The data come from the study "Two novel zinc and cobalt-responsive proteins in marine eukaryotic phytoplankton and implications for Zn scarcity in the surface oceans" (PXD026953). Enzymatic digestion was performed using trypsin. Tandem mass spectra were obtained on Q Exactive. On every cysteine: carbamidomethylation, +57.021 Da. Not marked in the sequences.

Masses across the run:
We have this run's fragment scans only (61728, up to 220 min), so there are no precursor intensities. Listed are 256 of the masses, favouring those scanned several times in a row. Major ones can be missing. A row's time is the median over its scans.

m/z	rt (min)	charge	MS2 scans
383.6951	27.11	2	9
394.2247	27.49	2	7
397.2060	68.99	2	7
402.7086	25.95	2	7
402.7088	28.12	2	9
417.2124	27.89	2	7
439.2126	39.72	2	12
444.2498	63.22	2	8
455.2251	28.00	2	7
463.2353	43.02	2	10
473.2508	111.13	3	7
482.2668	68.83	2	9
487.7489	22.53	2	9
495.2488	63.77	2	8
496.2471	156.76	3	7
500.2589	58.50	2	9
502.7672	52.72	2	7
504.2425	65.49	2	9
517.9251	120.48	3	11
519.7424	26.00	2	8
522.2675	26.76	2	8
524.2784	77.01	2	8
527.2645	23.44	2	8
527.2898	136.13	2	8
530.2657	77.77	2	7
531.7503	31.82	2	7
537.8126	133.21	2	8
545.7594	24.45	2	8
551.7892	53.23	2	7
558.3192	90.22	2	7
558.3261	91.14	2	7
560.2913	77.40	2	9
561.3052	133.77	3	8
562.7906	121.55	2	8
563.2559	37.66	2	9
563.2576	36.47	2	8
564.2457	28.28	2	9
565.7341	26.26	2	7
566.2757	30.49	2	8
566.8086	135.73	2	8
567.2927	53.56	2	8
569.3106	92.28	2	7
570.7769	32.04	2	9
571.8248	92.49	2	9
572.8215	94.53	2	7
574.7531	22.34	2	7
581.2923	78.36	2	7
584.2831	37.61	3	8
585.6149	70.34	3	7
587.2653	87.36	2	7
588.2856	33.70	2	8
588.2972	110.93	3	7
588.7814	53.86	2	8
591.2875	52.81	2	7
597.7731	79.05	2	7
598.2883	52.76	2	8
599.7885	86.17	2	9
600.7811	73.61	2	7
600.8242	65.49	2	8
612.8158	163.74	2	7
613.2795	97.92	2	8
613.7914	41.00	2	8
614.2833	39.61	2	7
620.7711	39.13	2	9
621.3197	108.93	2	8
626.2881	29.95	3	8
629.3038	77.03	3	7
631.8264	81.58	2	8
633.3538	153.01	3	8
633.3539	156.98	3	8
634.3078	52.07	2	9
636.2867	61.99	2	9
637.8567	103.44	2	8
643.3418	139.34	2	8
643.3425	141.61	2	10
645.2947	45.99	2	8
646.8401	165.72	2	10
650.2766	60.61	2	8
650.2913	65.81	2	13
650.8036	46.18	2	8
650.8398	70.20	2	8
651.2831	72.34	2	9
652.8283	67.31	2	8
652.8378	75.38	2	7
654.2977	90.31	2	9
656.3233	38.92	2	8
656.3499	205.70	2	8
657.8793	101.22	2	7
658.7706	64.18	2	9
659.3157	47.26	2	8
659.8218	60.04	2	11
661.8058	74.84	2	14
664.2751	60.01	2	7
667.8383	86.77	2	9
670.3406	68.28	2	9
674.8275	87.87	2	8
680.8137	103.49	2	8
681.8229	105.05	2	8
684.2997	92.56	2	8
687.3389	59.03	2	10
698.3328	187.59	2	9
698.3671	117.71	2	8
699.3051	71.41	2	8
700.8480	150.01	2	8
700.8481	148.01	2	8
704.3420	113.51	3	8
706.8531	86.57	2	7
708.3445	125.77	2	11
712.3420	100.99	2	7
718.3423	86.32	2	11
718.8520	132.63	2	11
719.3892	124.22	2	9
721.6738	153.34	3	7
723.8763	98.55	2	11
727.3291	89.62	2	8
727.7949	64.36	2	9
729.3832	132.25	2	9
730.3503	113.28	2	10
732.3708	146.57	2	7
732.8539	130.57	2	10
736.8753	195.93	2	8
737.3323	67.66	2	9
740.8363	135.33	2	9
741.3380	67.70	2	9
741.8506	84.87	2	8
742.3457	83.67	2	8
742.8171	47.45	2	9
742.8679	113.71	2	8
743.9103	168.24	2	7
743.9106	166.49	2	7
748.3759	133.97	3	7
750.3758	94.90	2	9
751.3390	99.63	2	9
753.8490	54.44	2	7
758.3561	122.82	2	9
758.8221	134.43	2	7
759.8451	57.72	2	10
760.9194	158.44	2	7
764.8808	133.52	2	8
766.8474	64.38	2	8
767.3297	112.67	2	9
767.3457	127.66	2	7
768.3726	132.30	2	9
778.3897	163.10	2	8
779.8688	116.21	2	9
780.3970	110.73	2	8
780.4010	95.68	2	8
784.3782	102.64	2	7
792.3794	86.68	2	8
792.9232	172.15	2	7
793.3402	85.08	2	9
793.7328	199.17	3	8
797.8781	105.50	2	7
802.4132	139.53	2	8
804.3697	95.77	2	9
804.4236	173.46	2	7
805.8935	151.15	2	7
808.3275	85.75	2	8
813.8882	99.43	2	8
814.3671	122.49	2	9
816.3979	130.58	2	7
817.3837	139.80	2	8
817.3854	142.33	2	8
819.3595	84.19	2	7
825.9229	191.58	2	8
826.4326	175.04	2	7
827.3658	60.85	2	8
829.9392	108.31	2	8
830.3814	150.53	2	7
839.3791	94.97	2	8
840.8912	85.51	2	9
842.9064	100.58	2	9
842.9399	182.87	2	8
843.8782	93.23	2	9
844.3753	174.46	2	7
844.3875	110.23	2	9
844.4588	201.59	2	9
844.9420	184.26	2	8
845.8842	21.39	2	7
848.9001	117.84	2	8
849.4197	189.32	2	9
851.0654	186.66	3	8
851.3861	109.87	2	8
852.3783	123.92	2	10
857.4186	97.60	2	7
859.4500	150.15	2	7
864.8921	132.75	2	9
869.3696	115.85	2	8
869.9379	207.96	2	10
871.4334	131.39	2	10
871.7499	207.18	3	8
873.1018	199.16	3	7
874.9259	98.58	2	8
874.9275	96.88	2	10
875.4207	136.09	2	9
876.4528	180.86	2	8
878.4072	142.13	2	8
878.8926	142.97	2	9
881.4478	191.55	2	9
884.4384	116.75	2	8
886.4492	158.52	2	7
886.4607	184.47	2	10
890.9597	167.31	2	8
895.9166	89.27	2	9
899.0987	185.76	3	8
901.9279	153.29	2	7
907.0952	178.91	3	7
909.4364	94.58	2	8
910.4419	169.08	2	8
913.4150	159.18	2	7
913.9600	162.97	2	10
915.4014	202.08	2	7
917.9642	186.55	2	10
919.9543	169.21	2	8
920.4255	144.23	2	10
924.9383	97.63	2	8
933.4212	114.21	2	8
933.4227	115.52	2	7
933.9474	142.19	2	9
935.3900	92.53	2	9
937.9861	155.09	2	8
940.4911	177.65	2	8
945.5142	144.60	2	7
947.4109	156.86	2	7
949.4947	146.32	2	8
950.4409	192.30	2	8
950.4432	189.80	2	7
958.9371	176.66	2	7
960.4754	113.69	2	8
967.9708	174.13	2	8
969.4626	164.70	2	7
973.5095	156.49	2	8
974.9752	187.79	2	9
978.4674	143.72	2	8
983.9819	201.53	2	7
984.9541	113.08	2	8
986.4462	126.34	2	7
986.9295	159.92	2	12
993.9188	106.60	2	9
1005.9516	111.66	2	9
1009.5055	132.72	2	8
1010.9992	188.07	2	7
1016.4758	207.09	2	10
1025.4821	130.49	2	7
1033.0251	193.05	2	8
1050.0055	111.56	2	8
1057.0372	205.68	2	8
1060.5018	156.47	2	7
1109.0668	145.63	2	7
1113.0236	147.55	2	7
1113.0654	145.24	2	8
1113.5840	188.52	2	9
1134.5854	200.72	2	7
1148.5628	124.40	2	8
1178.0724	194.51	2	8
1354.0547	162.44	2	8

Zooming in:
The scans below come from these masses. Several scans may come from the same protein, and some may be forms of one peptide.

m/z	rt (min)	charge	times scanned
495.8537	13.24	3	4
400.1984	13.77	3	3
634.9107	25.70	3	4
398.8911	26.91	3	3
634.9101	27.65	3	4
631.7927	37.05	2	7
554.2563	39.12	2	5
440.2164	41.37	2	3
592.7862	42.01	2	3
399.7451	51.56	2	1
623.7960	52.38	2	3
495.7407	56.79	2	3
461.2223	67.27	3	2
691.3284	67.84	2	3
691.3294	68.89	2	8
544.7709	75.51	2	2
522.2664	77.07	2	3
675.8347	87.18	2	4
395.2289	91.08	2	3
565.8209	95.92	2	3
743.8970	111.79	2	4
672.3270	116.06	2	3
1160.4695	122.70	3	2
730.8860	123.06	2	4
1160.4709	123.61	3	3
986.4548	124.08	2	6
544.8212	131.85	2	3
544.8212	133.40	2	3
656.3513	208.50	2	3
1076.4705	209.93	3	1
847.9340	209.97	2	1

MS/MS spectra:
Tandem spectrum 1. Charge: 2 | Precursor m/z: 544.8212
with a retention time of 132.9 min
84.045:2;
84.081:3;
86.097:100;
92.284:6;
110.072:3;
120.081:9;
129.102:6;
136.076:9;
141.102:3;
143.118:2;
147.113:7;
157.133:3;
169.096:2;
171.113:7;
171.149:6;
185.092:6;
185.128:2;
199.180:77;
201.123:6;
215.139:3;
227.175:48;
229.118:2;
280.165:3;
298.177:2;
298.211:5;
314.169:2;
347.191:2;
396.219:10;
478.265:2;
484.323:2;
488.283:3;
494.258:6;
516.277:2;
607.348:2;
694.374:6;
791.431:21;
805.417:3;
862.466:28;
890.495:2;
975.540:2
Assignments: 147.113 y1, 347.191 y3, 494.258 y4, 607.348 y5, 694.374 y6, 791.431 y7, 396.219 y7^2, 862.466 y8, 975.540 y9, 488.283 y9^2, 227.175 b2, 298.211 b3, 129.102 y1-H2O, 199.180 a2, 141.102 int. AP-CO, 157.133 int. IA-CO, 169.096 int. AP, 185.092 int. PS, 185.128 int. IA, 201.123 int. SI, 280.165 int. PSI-H2O, 298.177 int. PSI, 84.045 E-H2O immonium, 84.081 K-NH3 immonium, 86.097 L/I immonium, 120.081 F immonium
Likeliest peptide: LIAPSIFAEK
Certainty: 0.99

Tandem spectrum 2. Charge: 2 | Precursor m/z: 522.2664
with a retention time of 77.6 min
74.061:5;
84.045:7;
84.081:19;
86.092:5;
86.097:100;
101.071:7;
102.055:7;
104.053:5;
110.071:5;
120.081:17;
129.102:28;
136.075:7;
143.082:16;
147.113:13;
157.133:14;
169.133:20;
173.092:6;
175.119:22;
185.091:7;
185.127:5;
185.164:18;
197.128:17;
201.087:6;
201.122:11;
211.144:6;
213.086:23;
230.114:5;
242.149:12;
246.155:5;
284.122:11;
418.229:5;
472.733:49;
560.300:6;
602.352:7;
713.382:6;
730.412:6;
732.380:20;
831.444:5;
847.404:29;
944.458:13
Assignments: 175.119 y1, 246.155 y2, 560.300 y4, 732.380 y6, 847.404 y7, 944.458 y8, 472.733 y8^2, 197.128 b2, 169.133 a2, 284.122 int. PDA, 74.061 T immonium, 84.045 Q-NH3 immonium, 101.071 Q immonium
Likeliest peptide: VPDATQWAR
Certainty: 0.99

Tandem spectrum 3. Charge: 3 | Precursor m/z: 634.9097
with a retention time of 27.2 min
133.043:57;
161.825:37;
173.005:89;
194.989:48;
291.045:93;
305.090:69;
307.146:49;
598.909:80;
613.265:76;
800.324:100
Assignments: 307.146 y2, 613.265 y9^2, 305.090 b3, 133.043 C(cam) immonium
Likeliest peptide: SGCEEDDKECEKECK
Certainty: 0.60
Lower-ranked matches: another sequence or form (0.40)

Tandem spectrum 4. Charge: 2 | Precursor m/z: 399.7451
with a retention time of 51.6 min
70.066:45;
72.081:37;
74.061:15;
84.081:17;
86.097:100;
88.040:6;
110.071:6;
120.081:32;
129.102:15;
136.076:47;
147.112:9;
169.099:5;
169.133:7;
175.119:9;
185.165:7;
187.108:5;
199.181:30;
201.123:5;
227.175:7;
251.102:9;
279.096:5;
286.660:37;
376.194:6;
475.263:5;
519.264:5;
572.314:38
Assignments: 175.119 y1, 376.194 y3, 475.263 y4, 572.314 y5, 286.660 y5^2, 227.175 b2, 199.181 a2, 70.066 P immonium, 72.081 V immonium, 86.097 L/I immonium
Likeliest peptide: LLPVNSR
Certainty: 0.90

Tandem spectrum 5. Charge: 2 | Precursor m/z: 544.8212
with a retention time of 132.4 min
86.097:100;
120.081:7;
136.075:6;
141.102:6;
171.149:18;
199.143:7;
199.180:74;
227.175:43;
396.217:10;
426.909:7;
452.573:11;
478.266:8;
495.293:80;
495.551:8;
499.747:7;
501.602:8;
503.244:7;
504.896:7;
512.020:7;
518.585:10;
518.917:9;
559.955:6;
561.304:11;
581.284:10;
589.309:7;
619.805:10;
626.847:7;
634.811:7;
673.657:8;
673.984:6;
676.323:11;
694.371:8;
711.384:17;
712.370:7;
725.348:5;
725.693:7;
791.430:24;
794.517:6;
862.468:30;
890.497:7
Same precursor as scan 1. Shared peaks include that scan's b2, y6, y7, y7^2 and y8.
Assignments: 694.371 y6, 791.430 y7, 396.217 y7^2, 862.468 y8, 227.175 b2, 199.180 a2, 86.097 L/I immonium, 120.081 F immonium
Likeliest peptide: LIAPSIFAEK
Certainty: 0.90

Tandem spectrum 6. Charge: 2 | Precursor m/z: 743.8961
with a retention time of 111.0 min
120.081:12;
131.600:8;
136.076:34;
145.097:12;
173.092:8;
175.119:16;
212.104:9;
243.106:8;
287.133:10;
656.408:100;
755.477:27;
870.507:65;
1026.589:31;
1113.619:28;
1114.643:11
Assignments: 175.119 y1, 656.408 y6, 755.477 y7, 870.507 y8, 1026.589 y10, 1113.619 y11, 173.092 b2, 287.133 b4, 212.104 b3-H2O, 145.097 a2
Likeliest peptide: ATGGSSGVDVPIASLR
Certainty: 0.99

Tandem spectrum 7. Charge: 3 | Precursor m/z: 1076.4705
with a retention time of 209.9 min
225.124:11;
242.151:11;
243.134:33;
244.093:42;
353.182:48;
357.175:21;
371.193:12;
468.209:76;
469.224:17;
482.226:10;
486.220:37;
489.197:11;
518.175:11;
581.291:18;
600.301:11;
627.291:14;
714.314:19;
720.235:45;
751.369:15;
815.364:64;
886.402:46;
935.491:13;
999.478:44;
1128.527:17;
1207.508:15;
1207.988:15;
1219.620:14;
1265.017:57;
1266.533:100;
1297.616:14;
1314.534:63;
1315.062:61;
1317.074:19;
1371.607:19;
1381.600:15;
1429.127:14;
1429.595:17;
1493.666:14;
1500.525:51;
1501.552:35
Assignments: 482.226 y4, 1207.508 y20^2, 1265.017 y21^2, 243.134 b2, 371.193 b3, 486.220 b4, 225.124 b2-H2O, 353.182 b3-H2O, 468.209 b4-H2O, 581.291 b5-H2O, 242.151 int. LQ, 244.093 int. QD, 357.175 int. LQD
Likeliest peptide: ELQDIVDETLDWMEENPEADKEDYDGK via the M+1 peak
Certainty: 0.90

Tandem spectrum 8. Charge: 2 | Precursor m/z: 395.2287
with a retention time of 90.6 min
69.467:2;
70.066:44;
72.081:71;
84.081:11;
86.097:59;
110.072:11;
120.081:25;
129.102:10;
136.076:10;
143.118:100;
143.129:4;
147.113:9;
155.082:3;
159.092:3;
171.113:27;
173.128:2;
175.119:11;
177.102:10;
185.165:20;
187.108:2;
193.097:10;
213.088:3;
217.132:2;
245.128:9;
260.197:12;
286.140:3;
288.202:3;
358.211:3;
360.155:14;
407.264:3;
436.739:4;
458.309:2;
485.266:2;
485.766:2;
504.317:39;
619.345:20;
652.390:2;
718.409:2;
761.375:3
Assignments: 147.113 y1, 260.197 y2, 407.264 y3, 504.317 y4, 619.345 y5, 718.409 y6, 171.113 b2, 286.140 b3, 129.102 y1-H2O, 143.118 a2, 213.088 int. DP, 217.132 int. PF-CO, 245.128 int. PF, 358.211 int. PFL, 360.155 int. DPF, 70.066 P immonium, 72.081 V immonium, 84.081 K-NH3 immonium, 86.097 L/I immonium, 120.081 F immonium
Likeliest peptide: AVDPFLK
Certainty: 0.99

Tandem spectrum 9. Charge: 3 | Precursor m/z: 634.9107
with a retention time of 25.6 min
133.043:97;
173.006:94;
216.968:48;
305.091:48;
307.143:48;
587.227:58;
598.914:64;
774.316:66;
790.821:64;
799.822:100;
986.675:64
Assignments: 307.143 y2, 799.822 y12^2, 305.091 b3, 790.821 y12-H2O^2, 133.043 C(cam) immonium
Likeliest peptide: SGCEEDDKECEKECK
Certainty: 0.60
Lower-ranked matches: another sequence or form (0.40)

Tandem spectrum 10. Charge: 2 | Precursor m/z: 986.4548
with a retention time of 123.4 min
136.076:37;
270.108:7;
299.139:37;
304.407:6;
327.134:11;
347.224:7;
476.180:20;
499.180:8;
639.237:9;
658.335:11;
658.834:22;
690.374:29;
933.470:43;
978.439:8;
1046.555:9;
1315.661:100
Assignments: 347.224 y3, 690.374 y7, 933.470 y9, 1046.555 y10, 1315.661 y13, 658.335 y13^2, 327.134 b2, 499.180 b4, 639.237 b6-H2O, 299.139 a2, 270.108 int. PGD, 136.076 Y immonium
Likeliest peptide: YYGDGTPGDIGWTGGQLSK
Certainty: 0.90

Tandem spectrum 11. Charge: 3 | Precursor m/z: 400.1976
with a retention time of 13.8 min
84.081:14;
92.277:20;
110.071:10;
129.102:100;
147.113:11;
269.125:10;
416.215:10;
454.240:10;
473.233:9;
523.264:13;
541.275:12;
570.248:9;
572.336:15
Assignments: 147.113 y1, 416.215 y4, 473.233 y5, 454.240 b4, 541.275 b5, 129.102 y1-H2O, 570.248 y6-NH3, 269.125 b2-NH3, 523.264 b5-H2O, 84.081 K-NH3 immonium
Likeliest peptide: ERPASANGPGDK
Certainty: 0.90

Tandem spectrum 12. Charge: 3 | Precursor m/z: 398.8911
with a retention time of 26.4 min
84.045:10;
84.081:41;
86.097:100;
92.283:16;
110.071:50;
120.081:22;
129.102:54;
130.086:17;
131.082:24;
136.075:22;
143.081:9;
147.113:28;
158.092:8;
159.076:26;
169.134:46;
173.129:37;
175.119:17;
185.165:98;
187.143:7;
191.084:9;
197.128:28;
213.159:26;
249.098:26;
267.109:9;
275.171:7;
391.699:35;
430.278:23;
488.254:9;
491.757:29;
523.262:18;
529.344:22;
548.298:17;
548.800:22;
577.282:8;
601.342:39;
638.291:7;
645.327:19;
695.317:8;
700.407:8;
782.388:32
Assignments: 147.113 y1, 275.171 y2, 645.327 y5, 782.388 y6, 391.699 y6^2, 491.757 y8^2, 548.298 y9^2, 213.159 b2, 129.102 y1-H2O, 130.086 y1-NH3, 185.165 a2, 84.045 Q-NH3 immonium, 84.081 K-NH3 immonium, 86.097 L/I immonium, 110.071 H immonium, 548.800 y9^2 isotope
Likeliest peptide: VLTVHNQQQK
Certainty: 0.99

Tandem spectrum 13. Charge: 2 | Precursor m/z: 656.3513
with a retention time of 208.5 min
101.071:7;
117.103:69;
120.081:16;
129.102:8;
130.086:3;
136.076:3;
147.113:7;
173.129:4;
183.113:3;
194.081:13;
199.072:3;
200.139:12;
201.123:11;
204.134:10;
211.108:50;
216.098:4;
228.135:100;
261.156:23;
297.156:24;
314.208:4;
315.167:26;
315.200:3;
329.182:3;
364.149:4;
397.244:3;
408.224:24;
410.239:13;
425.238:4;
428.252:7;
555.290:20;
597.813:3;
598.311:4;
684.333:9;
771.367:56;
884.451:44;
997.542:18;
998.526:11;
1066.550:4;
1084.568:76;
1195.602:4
Assignments: 147.113 y1, 204.134 y2, 261.156 y3, 408.224 y4, 555.290 y5, 684.333 y6, 771.367 y7, 884.451 y8, 997.542 y9, 1084.568 y10, 228.135 b2, 315.167 b3, 428.252 b4, 129.102 y1-H2O, 130.086 y1-NH3, 1066.550 y10-H2O, 1195.602 y11-NH3, 597.813 y11-H2O^2, 211.108 b2-NH3, 297.156 b3-H2O, 410.239 b4-H2O, 200.139 a2, 173.129 int. SL-CO, 183.113 int. SL-H2O, 201.123 int. SL, 216.098 int. QS, 314.208 int. SLI, 329.182 int. QSL, 364.149 int. SEF, 101.071 Q immonium, 120.081 F immonium, 598.311 y11-H2O^2 isotope
Likeliest peptide: VQSLISEFFGGK
Certainty: 0.99

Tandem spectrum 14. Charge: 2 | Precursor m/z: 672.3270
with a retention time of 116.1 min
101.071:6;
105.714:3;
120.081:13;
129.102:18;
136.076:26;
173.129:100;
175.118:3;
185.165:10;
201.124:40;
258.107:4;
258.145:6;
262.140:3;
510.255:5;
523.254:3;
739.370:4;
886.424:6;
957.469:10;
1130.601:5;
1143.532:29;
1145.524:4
Assignments: 262.140 y2, 510.255 y4, 886.424 y7, 957.469 y8, 1143.532 y10, 201.124 b2, 258.145 b3, 129.102 y1-H2O, 173.129 a2, 258.107 int. GEA, 101.071 Q immonium, 120.081 F immonium
Likeliest peptide: TVGEAFTQFTDK
Certainty: 0.99

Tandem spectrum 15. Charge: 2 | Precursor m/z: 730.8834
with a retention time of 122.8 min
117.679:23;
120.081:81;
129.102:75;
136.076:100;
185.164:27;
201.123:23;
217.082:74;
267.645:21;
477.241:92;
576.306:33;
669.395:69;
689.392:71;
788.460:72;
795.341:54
Assignments: 477.241 y5, 576.306 y6, 689.392 y7, 788.460 y8, 217.082 b2
Likeliest peptide: SEVDEIVLVGGSTR
Certainty: 0.90

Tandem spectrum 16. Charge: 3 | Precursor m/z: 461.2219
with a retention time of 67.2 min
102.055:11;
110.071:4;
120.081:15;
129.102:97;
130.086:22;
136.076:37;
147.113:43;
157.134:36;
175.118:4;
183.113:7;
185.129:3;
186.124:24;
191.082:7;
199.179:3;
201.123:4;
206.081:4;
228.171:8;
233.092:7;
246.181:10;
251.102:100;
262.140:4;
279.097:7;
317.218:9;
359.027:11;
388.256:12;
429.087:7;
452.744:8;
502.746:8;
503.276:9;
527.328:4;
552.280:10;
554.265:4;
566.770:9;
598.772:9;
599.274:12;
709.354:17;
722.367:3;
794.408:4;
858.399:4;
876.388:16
Assignments: 147.113 y1, 246.181 y2, 317.218 y3, 388.256 y4, 503.276 y5, 876.388 y8, 502.746 y9^2, 552.280 y10^2, 279.097 b2, 129.102 y1-H2O, 130.086 y1-NH3, 228.171 y2-H2O, 251.102 a2, 102.055 E immonium, 136.076 Y immonium
Likeliest peptide: DYVKDEEDAAVK
Certainty: 0.99

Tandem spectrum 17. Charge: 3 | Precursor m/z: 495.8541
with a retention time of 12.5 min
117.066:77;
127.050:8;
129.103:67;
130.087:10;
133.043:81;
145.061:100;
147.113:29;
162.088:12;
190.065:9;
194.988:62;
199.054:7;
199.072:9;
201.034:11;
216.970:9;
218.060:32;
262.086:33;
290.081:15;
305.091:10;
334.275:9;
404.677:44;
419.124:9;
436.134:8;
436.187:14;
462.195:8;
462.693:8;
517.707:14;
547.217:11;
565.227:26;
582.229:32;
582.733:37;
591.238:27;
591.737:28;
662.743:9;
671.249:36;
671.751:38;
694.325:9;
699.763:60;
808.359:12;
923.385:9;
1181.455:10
Assignments: 147.113 y1, 436.187 y3, 565.227 y4, 808.359 y6, 404.677 y6^2, 923.385 y7, 462.195 y7^2, 1181.455 y9, 591.238 y9^2, 671.249 y10^2, 699.763 y11^2, 145.061 b2, 305.091 b3, 129.103 y1-H2O, 130.087 y1-NH3, 547.217 y4-H2O, 517.707 y8-H2O^2, 582.229 y9-H2O^2, 582.733 y9-NH3^2, 662.743 y10-NH3^2, 127.050 b2-H2O, 117.066 a2, 190.065 int. GC-CO, 218.060 int. GC, 262.086 int. CE-CO, 290.081 int. CE, 419.124 int. CEE, 133.043 C(cam) immonium, 462.693 y7^2 isotope, 591.737 y9^2 isotope, 671.751 y10^2 isotope
Likeliest peptide: SGCEEDDKECEK
Certainty: 0.99

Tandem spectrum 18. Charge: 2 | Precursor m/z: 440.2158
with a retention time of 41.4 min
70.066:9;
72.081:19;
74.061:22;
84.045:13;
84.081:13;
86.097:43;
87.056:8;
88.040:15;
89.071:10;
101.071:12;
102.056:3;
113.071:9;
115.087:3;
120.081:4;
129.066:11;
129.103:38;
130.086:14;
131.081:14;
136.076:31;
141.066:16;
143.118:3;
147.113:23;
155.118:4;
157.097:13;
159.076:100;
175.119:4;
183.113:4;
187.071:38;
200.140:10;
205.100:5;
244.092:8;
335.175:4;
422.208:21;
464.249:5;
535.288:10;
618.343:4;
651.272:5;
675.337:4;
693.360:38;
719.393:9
Assignments: 147.113 y1, 335.175 y3, 422.208 y4, 535.288 y5, 693.360 y7, 187.071 b2, 244.092 b3, 129.103 y1-H2O, 130.086 y1-NH3, 88.040 a1, 159.076 a2, 101.071 int. AG-CO, 129.066 int. AG, 74.061 T immonium, 84.081 K-NH3 immonium, 86.097 L/I immonium
Likeliest peptide: DAGTISGMK
Certainty: 0.99

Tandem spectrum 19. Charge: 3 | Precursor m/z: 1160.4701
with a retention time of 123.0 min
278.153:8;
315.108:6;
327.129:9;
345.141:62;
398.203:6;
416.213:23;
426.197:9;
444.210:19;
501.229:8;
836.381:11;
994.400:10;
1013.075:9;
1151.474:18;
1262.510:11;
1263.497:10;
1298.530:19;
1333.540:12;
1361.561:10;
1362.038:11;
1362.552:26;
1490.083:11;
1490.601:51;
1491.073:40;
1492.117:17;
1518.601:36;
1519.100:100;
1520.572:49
Assignments: 278.153 y2, 836.381 y7, 1151.474 y10, 1361.561 y25^2, 1490.083 y27^2, 1518.601 y28^2, 345.141 b4, 444.210 b5, 501.229 b6, 1262.510 y11-H2O, 1263.497 y11-NH3, 327.129 b4-H2O, 426.197 b5-H2O, 416.213 a5, 1519.100 y28^2 isotope
Likeliest peptide: SAADVGPCGAAATVQCSTDCGYEAEDDAEKDMK
Certainty: 0.60
Lower-ranked matches: another sequence or form (0.40)

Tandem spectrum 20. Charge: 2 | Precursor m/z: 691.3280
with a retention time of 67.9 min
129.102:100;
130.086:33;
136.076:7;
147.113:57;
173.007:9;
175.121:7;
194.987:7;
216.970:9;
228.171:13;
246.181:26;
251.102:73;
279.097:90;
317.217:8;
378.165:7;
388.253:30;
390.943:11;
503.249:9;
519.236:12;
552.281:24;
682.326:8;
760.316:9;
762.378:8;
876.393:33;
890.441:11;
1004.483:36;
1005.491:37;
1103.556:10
Same neutral mass as scan 16, at another charge. Shared peaks include that scan's b2, y1, y2, y3, y4, y8 and y10^2.
Assignments: 147.113 y1, 246.181 y2, 317.217 y3, 388.253 y4, 876.393 y8, 1004.483 y9, 1103.556 y10, 552.281 y10^2, 279.097 b2, 378.165 b3, 129.102 y1-H2O, 130.086 y1-NH3, 228.171 y2-H2O, 251.102 a2, 682.326 precursor-H2O^2, 136.076 Y immonium, 1005.491 y9 isotope
Likeliest peptide: DYVKDEEDAAVK
Certainty: 0.99

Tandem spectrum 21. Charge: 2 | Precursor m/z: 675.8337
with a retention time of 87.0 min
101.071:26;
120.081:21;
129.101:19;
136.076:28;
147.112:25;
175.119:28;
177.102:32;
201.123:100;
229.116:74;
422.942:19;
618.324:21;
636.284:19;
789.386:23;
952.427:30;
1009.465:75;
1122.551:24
Assignments: 175.119 y1, 618.324 y6, 789.386 y8, 1009.465 y10, 1122.551 y11, 229.116 b2, 201.123 a2, 136.076 Y immonium
Likeliest peptide: DLIGYGNPATSSR
Certainty: 0.90

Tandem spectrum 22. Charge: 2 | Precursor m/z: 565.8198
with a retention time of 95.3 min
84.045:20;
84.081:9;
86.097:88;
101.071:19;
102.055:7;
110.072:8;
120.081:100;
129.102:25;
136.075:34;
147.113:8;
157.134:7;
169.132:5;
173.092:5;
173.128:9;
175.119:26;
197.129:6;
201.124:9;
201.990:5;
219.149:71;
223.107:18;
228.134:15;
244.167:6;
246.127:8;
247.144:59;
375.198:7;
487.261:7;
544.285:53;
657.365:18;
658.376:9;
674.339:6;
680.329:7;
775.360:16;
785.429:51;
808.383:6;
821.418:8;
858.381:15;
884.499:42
Assignments: 175.119 y1, 487.261 y4, 544.285 y5, 657.365 y6, 785.429 y8, 884.499 y9, 247.144 b2, 219.149 a2, 228.134 int. VGA, 86.097 L/I immonium, 120.081 F immonium
Likeliest peptide: FVVGAIGPTNR
Certainty: 0.99

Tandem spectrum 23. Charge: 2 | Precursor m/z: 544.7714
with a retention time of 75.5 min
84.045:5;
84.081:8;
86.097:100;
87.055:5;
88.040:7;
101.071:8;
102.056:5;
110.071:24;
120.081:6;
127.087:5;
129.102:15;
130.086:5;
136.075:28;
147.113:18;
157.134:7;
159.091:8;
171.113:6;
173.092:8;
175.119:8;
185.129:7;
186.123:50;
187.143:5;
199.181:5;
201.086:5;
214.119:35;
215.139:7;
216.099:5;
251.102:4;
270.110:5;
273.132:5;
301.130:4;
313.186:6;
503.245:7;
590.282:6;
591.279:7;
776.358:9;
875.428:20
Assignments: 147.113 y1, 503.245 y5, 590.282 y6, 776.358 y7, 875.428 y8, 214.119 b2, 313.186 b3, 129.102 y1-H2O, 130.086 y1-NH3, 87.055 a1, 186.123 a2, 270.110 int. PDG, 84.081 K-NH3 immonium, 88.040 D immonium, 159.091 W immonium
Likeliest peptide: NVVWSPDGSK
Certainty: 0.99

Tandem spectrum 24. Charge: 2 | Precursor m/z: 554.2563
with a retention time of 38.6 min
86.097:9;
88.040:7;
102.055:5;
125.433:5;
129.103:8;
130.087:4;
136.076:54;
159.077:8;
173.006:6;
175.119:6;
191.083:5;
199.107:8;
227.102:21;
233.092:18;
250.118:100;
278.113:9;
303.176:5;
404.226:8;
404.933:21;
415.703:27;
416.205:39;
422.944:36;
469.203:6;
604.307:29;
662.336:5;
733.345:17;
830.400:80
Assignments: 175.119 y1, 303.176 y3, 404.226 y4, 604.307 y6, 733.345 y7, 830.400 y8, 415.703 y8^2, 278.113 b2, 250.118 a2, 159.077 int. TG, 199.107 int. PE-CO, 227.102 int. PE, 102.055 E immonium, 136.076 Y immonium
Likeliest peptide: NYPEAETGAR
Certainty: 0.99

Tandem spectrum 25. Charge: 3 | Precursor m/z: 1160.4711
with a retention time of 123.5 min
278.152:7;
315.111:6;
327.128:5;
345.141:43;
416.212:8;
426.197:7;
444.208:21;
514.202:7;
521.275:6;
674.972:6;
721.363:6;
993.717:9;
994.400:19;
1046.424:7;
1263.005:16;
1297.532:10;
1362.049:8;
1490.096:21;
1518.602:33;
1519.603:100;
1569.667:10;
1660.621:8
Assignments: 278.152 y2, 521.275 y4, 721.363 y6, 1660.621 y14, 1297.532 y23^2, 1490.096 y27^2, 1518.602 y28^2, 345.141 b4, 444.208 b5, 327.128 b4-H2O, 426.197 b5-H2O, 416.212 a5, 315.111 int. GPC
Likeliest peptide: SAADVGPCGAAATVQCSTDCGYEAEDDAEKDMK
Certainty: 0.90

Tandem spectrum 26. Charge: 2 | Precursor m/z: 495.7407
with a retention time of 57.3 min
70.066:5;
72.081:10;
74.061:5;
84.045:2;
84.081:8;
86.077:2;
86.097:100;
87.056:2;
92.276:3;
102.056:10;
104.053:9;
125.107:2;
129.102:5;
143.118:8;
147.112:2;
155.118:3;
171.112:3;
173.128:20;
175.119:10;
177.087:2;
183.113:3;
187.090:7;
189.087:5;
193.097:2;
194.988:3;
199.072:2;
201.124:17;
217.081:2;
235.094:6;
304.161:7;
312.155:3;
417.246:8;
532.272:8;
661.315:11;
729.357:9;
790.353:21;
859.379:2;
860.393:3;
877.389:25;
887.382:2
Assignments: 175.119 y1, 304.161 y2, 417.246 y3, 532.272 y4, 661.315 y5, 790.353 y6, 877.389 y7, 201.124 b2, 859.379 y7-H2O, 183.113 b2-H2O, 312.155 b3-H2O, 173.128 a2, 189.087 int. SE-CO, 199.072 int. SE-H2O, 217.081 int. SE, 84.045 E-H2O immonium, 86.097 L/I immonium, 102.056 E immonium
Likeliest peptide: LSEEDIER
Certainty: 0.99

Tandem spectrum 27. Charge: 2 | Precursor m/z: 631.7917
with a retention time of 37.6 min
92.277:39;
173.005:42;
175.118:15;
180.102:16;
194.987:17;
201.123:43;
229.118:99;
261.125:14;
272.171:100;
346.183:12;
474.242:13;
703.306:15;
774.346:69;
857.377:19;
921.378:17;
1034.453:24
Assignments: 175.118 y1, 346.183 y3, 474.242 y4, 703.306 y6, 774.346 y7, 921.378 y8, 1034.453 y9, 229.118 b2, 857.377 y8-CH4SO, 201.123 a2, 261.125 int. IM[Oxidation]
Likeliest peptide: VEIM[Oxidation]ANDQGNR
Certainty: 0.99

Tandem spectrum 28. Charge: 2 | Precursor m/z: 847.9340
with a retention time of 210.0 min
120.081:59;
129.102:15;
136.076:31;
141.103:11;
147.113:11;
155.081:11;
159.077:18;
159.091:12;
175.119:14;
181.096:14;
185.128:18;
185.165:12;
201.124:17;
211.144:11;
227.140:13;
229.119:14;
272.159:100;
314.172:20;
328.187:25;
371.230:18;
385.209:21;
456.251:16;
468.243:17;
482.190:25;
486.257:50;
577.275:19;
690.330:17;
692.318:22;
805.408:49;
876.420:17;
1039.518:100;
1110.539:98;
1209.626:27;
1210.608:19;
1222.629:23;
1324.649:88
Assignments: 175.119 y1, 692.318 y6, 805.408 y7, 1039.518 y9, 1110.539 y10, 1209.626 y11, 1324.649 y12, 159.077 b2, 272.159 b3, 371.230 b4, 486.257 b5, 468.243 b5-H2O, 185.128 int. AL, 314.172 int. VDV, 328.187 int. LVD, 385.209 int. VDVA, 120.081 F immonium
Likeliest peptide: SALVDVASFIEETASR
Certainty: 0.99

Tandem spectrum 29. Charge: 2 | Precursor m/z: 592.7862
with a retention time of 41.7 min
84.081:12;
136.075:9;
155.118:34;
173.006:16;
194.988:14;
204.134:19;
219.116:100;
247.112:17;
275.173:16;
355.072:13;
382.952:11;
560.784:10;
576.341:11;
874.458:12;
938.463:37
Assignments: 204.134 y2, 275.173 y3, 576.341 y6, 938.463 y9, 247.112 b2, 219.116 a2, 84.081 K-NH3 immonium
Likeliest peptide: M[Oxidation]VNTM[Oxidation]STLAGK
Certainty: 0.90

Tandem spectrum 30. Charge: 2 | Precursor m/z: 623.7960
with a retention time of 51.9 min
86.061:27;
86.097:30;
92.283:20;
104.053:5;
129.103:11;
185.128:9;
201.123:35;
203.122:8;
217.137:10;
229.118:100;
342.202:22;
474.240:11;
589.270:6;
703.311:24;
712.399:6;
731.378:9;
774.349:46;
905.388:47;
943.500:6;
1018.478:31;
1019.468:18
Compared with scan 27, this peptide measures about 15.99 Da lighter. Recurring here: that scan's b2, y4, y6 and y7. Moved by the same mass: that scan's y8 to 905.388, y9 to 1018.478.
Assignments: 474.240 y4, 589.270 y5, 703.311 y6, 774.349 y7, 905.388 y8, 1018.478 y9, 229.118 b2, 342.202 b3, 201.123 a2, 86.097 L/I immonium, 104.053 M immonium
Likeliest peptide: VEIMANDQGNR
Certainty: 0.99

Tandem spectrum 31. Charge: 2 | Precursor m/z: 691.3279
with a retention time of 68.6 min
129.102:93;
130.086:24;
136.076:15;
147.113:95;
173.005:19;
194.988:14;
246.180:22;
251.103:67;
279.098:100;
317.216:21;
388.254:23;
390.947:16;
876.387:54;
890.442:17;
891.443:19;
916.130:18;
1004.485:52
The same precursor as scan 20. The peaks in common include scan 20's b2, y1, y2, y3, y4, y8 and y9.
Assignments: 147.113 y1, 246.180 y2, 317.216 y3, 388.254 y4, 876.387 y8, 1004.485 y9, 279.098 b2, 129.102 y1-H2O, 130.086 y1-NH3, 251.103 a2, 136.076 Y immonium
Likeliest peptide: DYVKDEEDAAVK
Certainty: 0.99

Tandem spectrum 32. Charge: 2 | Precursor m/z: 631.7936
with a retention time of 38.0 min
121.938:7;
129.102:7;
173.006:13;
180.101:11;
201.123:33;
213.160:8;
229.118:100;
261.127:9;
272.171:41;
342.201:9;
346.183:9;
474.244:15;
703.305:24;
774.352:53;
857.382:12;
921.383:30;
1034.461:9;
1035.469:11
The same precursor as scan 27 and at about the same time. The peaks in common include scan 27's b2, y3, y4, y6, y7, y8 and y9.
Assignments: 346.183 y3, 474.244 y4, 703.305 y6, 774.352 y7, 921.383 y8, 1034.461 y9, 229.118 b2, 342.201 b3, 857.382 y8-CH4SO, 201.123 a2, 261.127 int. IM[Oxidation], 1035.469 y9 isotope
Likeliest peptide: VEIM[Oxidation]ANDQGNR
Certainty: 0.99

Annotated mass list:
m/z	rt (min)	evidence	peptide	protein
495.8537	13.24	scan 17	SGCEEDDKECEK	Uncharacterized protein (B5YLZ3)
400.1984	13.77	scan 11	ERPASANGPGDK	COP1
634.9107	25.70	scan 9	SGCEEDDKECEKECK (uncertain)	Uncharacterized protein (B5YLZ3), if the peptide is right
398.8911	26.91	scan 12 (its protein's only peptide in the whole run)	VLTVHNQQQK	RL35 (rests on one peptide)
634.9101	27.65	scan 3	SGCEEDDKECEKECK (uncertain)	Uncharacterized protein (B5YLZ3), if the peptide is right
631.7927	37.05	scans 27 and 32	VEIM[Oxidation]ANDQGNR	Heat shock protein/chaperone (B8BWB9)
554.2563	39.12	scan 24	NYPEAETGAR	Uncharacterized protein (B8BTT8)
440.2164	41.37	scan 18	DAGTISGMK	Heat shock protein/chaperone (B8BWB9)
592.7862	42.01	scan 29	M[Oxidation]VNTM[Oxidation]STLAGK	RS3A
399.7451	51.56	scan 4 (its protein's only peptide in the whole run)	LLPVNSR	Proteasome subunit beta (B8LBU0) (rests on one peptide)
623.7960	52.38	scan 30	VEIMANDQGNR	Heat shock protein/chaperone (B8BWB9)
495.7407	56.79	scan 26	LSEEDIER	Heat shock protein/chaperone (B8BWB9)
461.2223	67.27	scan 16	DYVKDEEDAAVK	Uncharacterized protein (B5YLZ3)
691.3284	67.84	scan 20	DYVKDEEDAAVK	Uncharacterized protein (B5YLZ3)
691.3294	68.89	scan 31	DYVKDEEDAAVK	Uncharacterized protein (B5YLZ3)
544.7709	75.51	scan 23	NVVWSPDGSK	COP1
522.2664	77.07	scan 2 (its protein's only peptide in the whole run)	VPDATQWAR	Uncharacterized protein (B8C3T2) (rests on one peptide)
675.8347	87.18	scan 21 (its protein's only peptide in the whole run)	DLIGYGNPATSSR	CDA1 (rests on one peptide)
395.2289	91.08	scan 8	AVDPFLK	RS3A
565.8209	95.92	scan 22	FVVGAIGPTNR	MHMT1
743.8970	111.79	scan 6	ATGGSSGVDVPIASLR	COP1
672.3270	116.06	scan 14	TVGEAFTQFTDK	Uncharacterized protein (B8BTT8)
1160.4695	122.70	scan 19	SAADVGPCGAAATVQCSTDCGYEAEDDAEKDMK (uncertain)	Uncharacterized protein (B5YLZ3), if the peptide is right
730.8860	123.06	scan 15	SEVDEIVLVGGSTR	Heat shock protein/chaperone (B8BWB9)
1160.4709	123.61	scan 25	SAADVGPCGAAATVQCSTDCGYEAEDDAEKDMK	Uncharacterized protein (B5YLZ3)
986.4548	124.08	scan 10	YYGDGTPGDIGWTGGQLSK	Lhcr3
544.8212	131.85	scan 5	LIAPSIFAEK	RS3A
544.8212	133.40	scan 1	LIAPSIFAEK	RS3A
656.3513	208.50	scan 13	VQSLISEFFGGK	Heat shock protein/chaperone (B8BWB9)
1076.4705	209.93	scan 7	ELQDIVDETLDWMEENPEADKEDYDGK via the M+1 peak	Heat shock protein/chaperone (B8BWB9)
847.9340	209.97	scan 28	SALVDVASFIEETASR	LEU2

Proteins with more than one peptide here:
- Scans 1, 5, 8 and 29: 3 peptides of Small ribosomal subunit protein eS1 (RS3A, B8CET5, Thalassiosira pseudonana). These scans cover residues 20-26, 32-41 and 168-178 of its 259 residues.
- Scans 6, 11 and 23: 3 peptides of Coatomer subunit alpha (COP1, B8C5Y5, Thalassiosira pseudonana). These scans cover residues 326-337, 354-369 and 512-521 of its 1256 residues.
- Scans 7, 13, 15, 18, 26, 27, 30 and 32: 6 peptides of Heat shock protein/chaperone (hsp70_4, B8BWB9, Thalassiosira pseudonana). These scans cover residues 39-49, 174-182, 342-355, 359-370, 523-530 and 582-608 of its 644 residues.
- Scans 14 and 24: 2 peptides of Uncharacterized protein (THAPSDRAFT_261275, B8BTT8, Thalassiosira pseudonana). These scans cover residues 2-13 and 62-71 of its 212 residues.
- Scans 16, 17, 20, 25 and 31: 3 peptides of Uncharacterized protein (THAPS_25387, B5YLZ3, Thalassiosira pseudonana). These scans cover residues 85-117, 279-290 and 298-309 of its 332 residues. Scans 3, 9 and 19 may belong here too.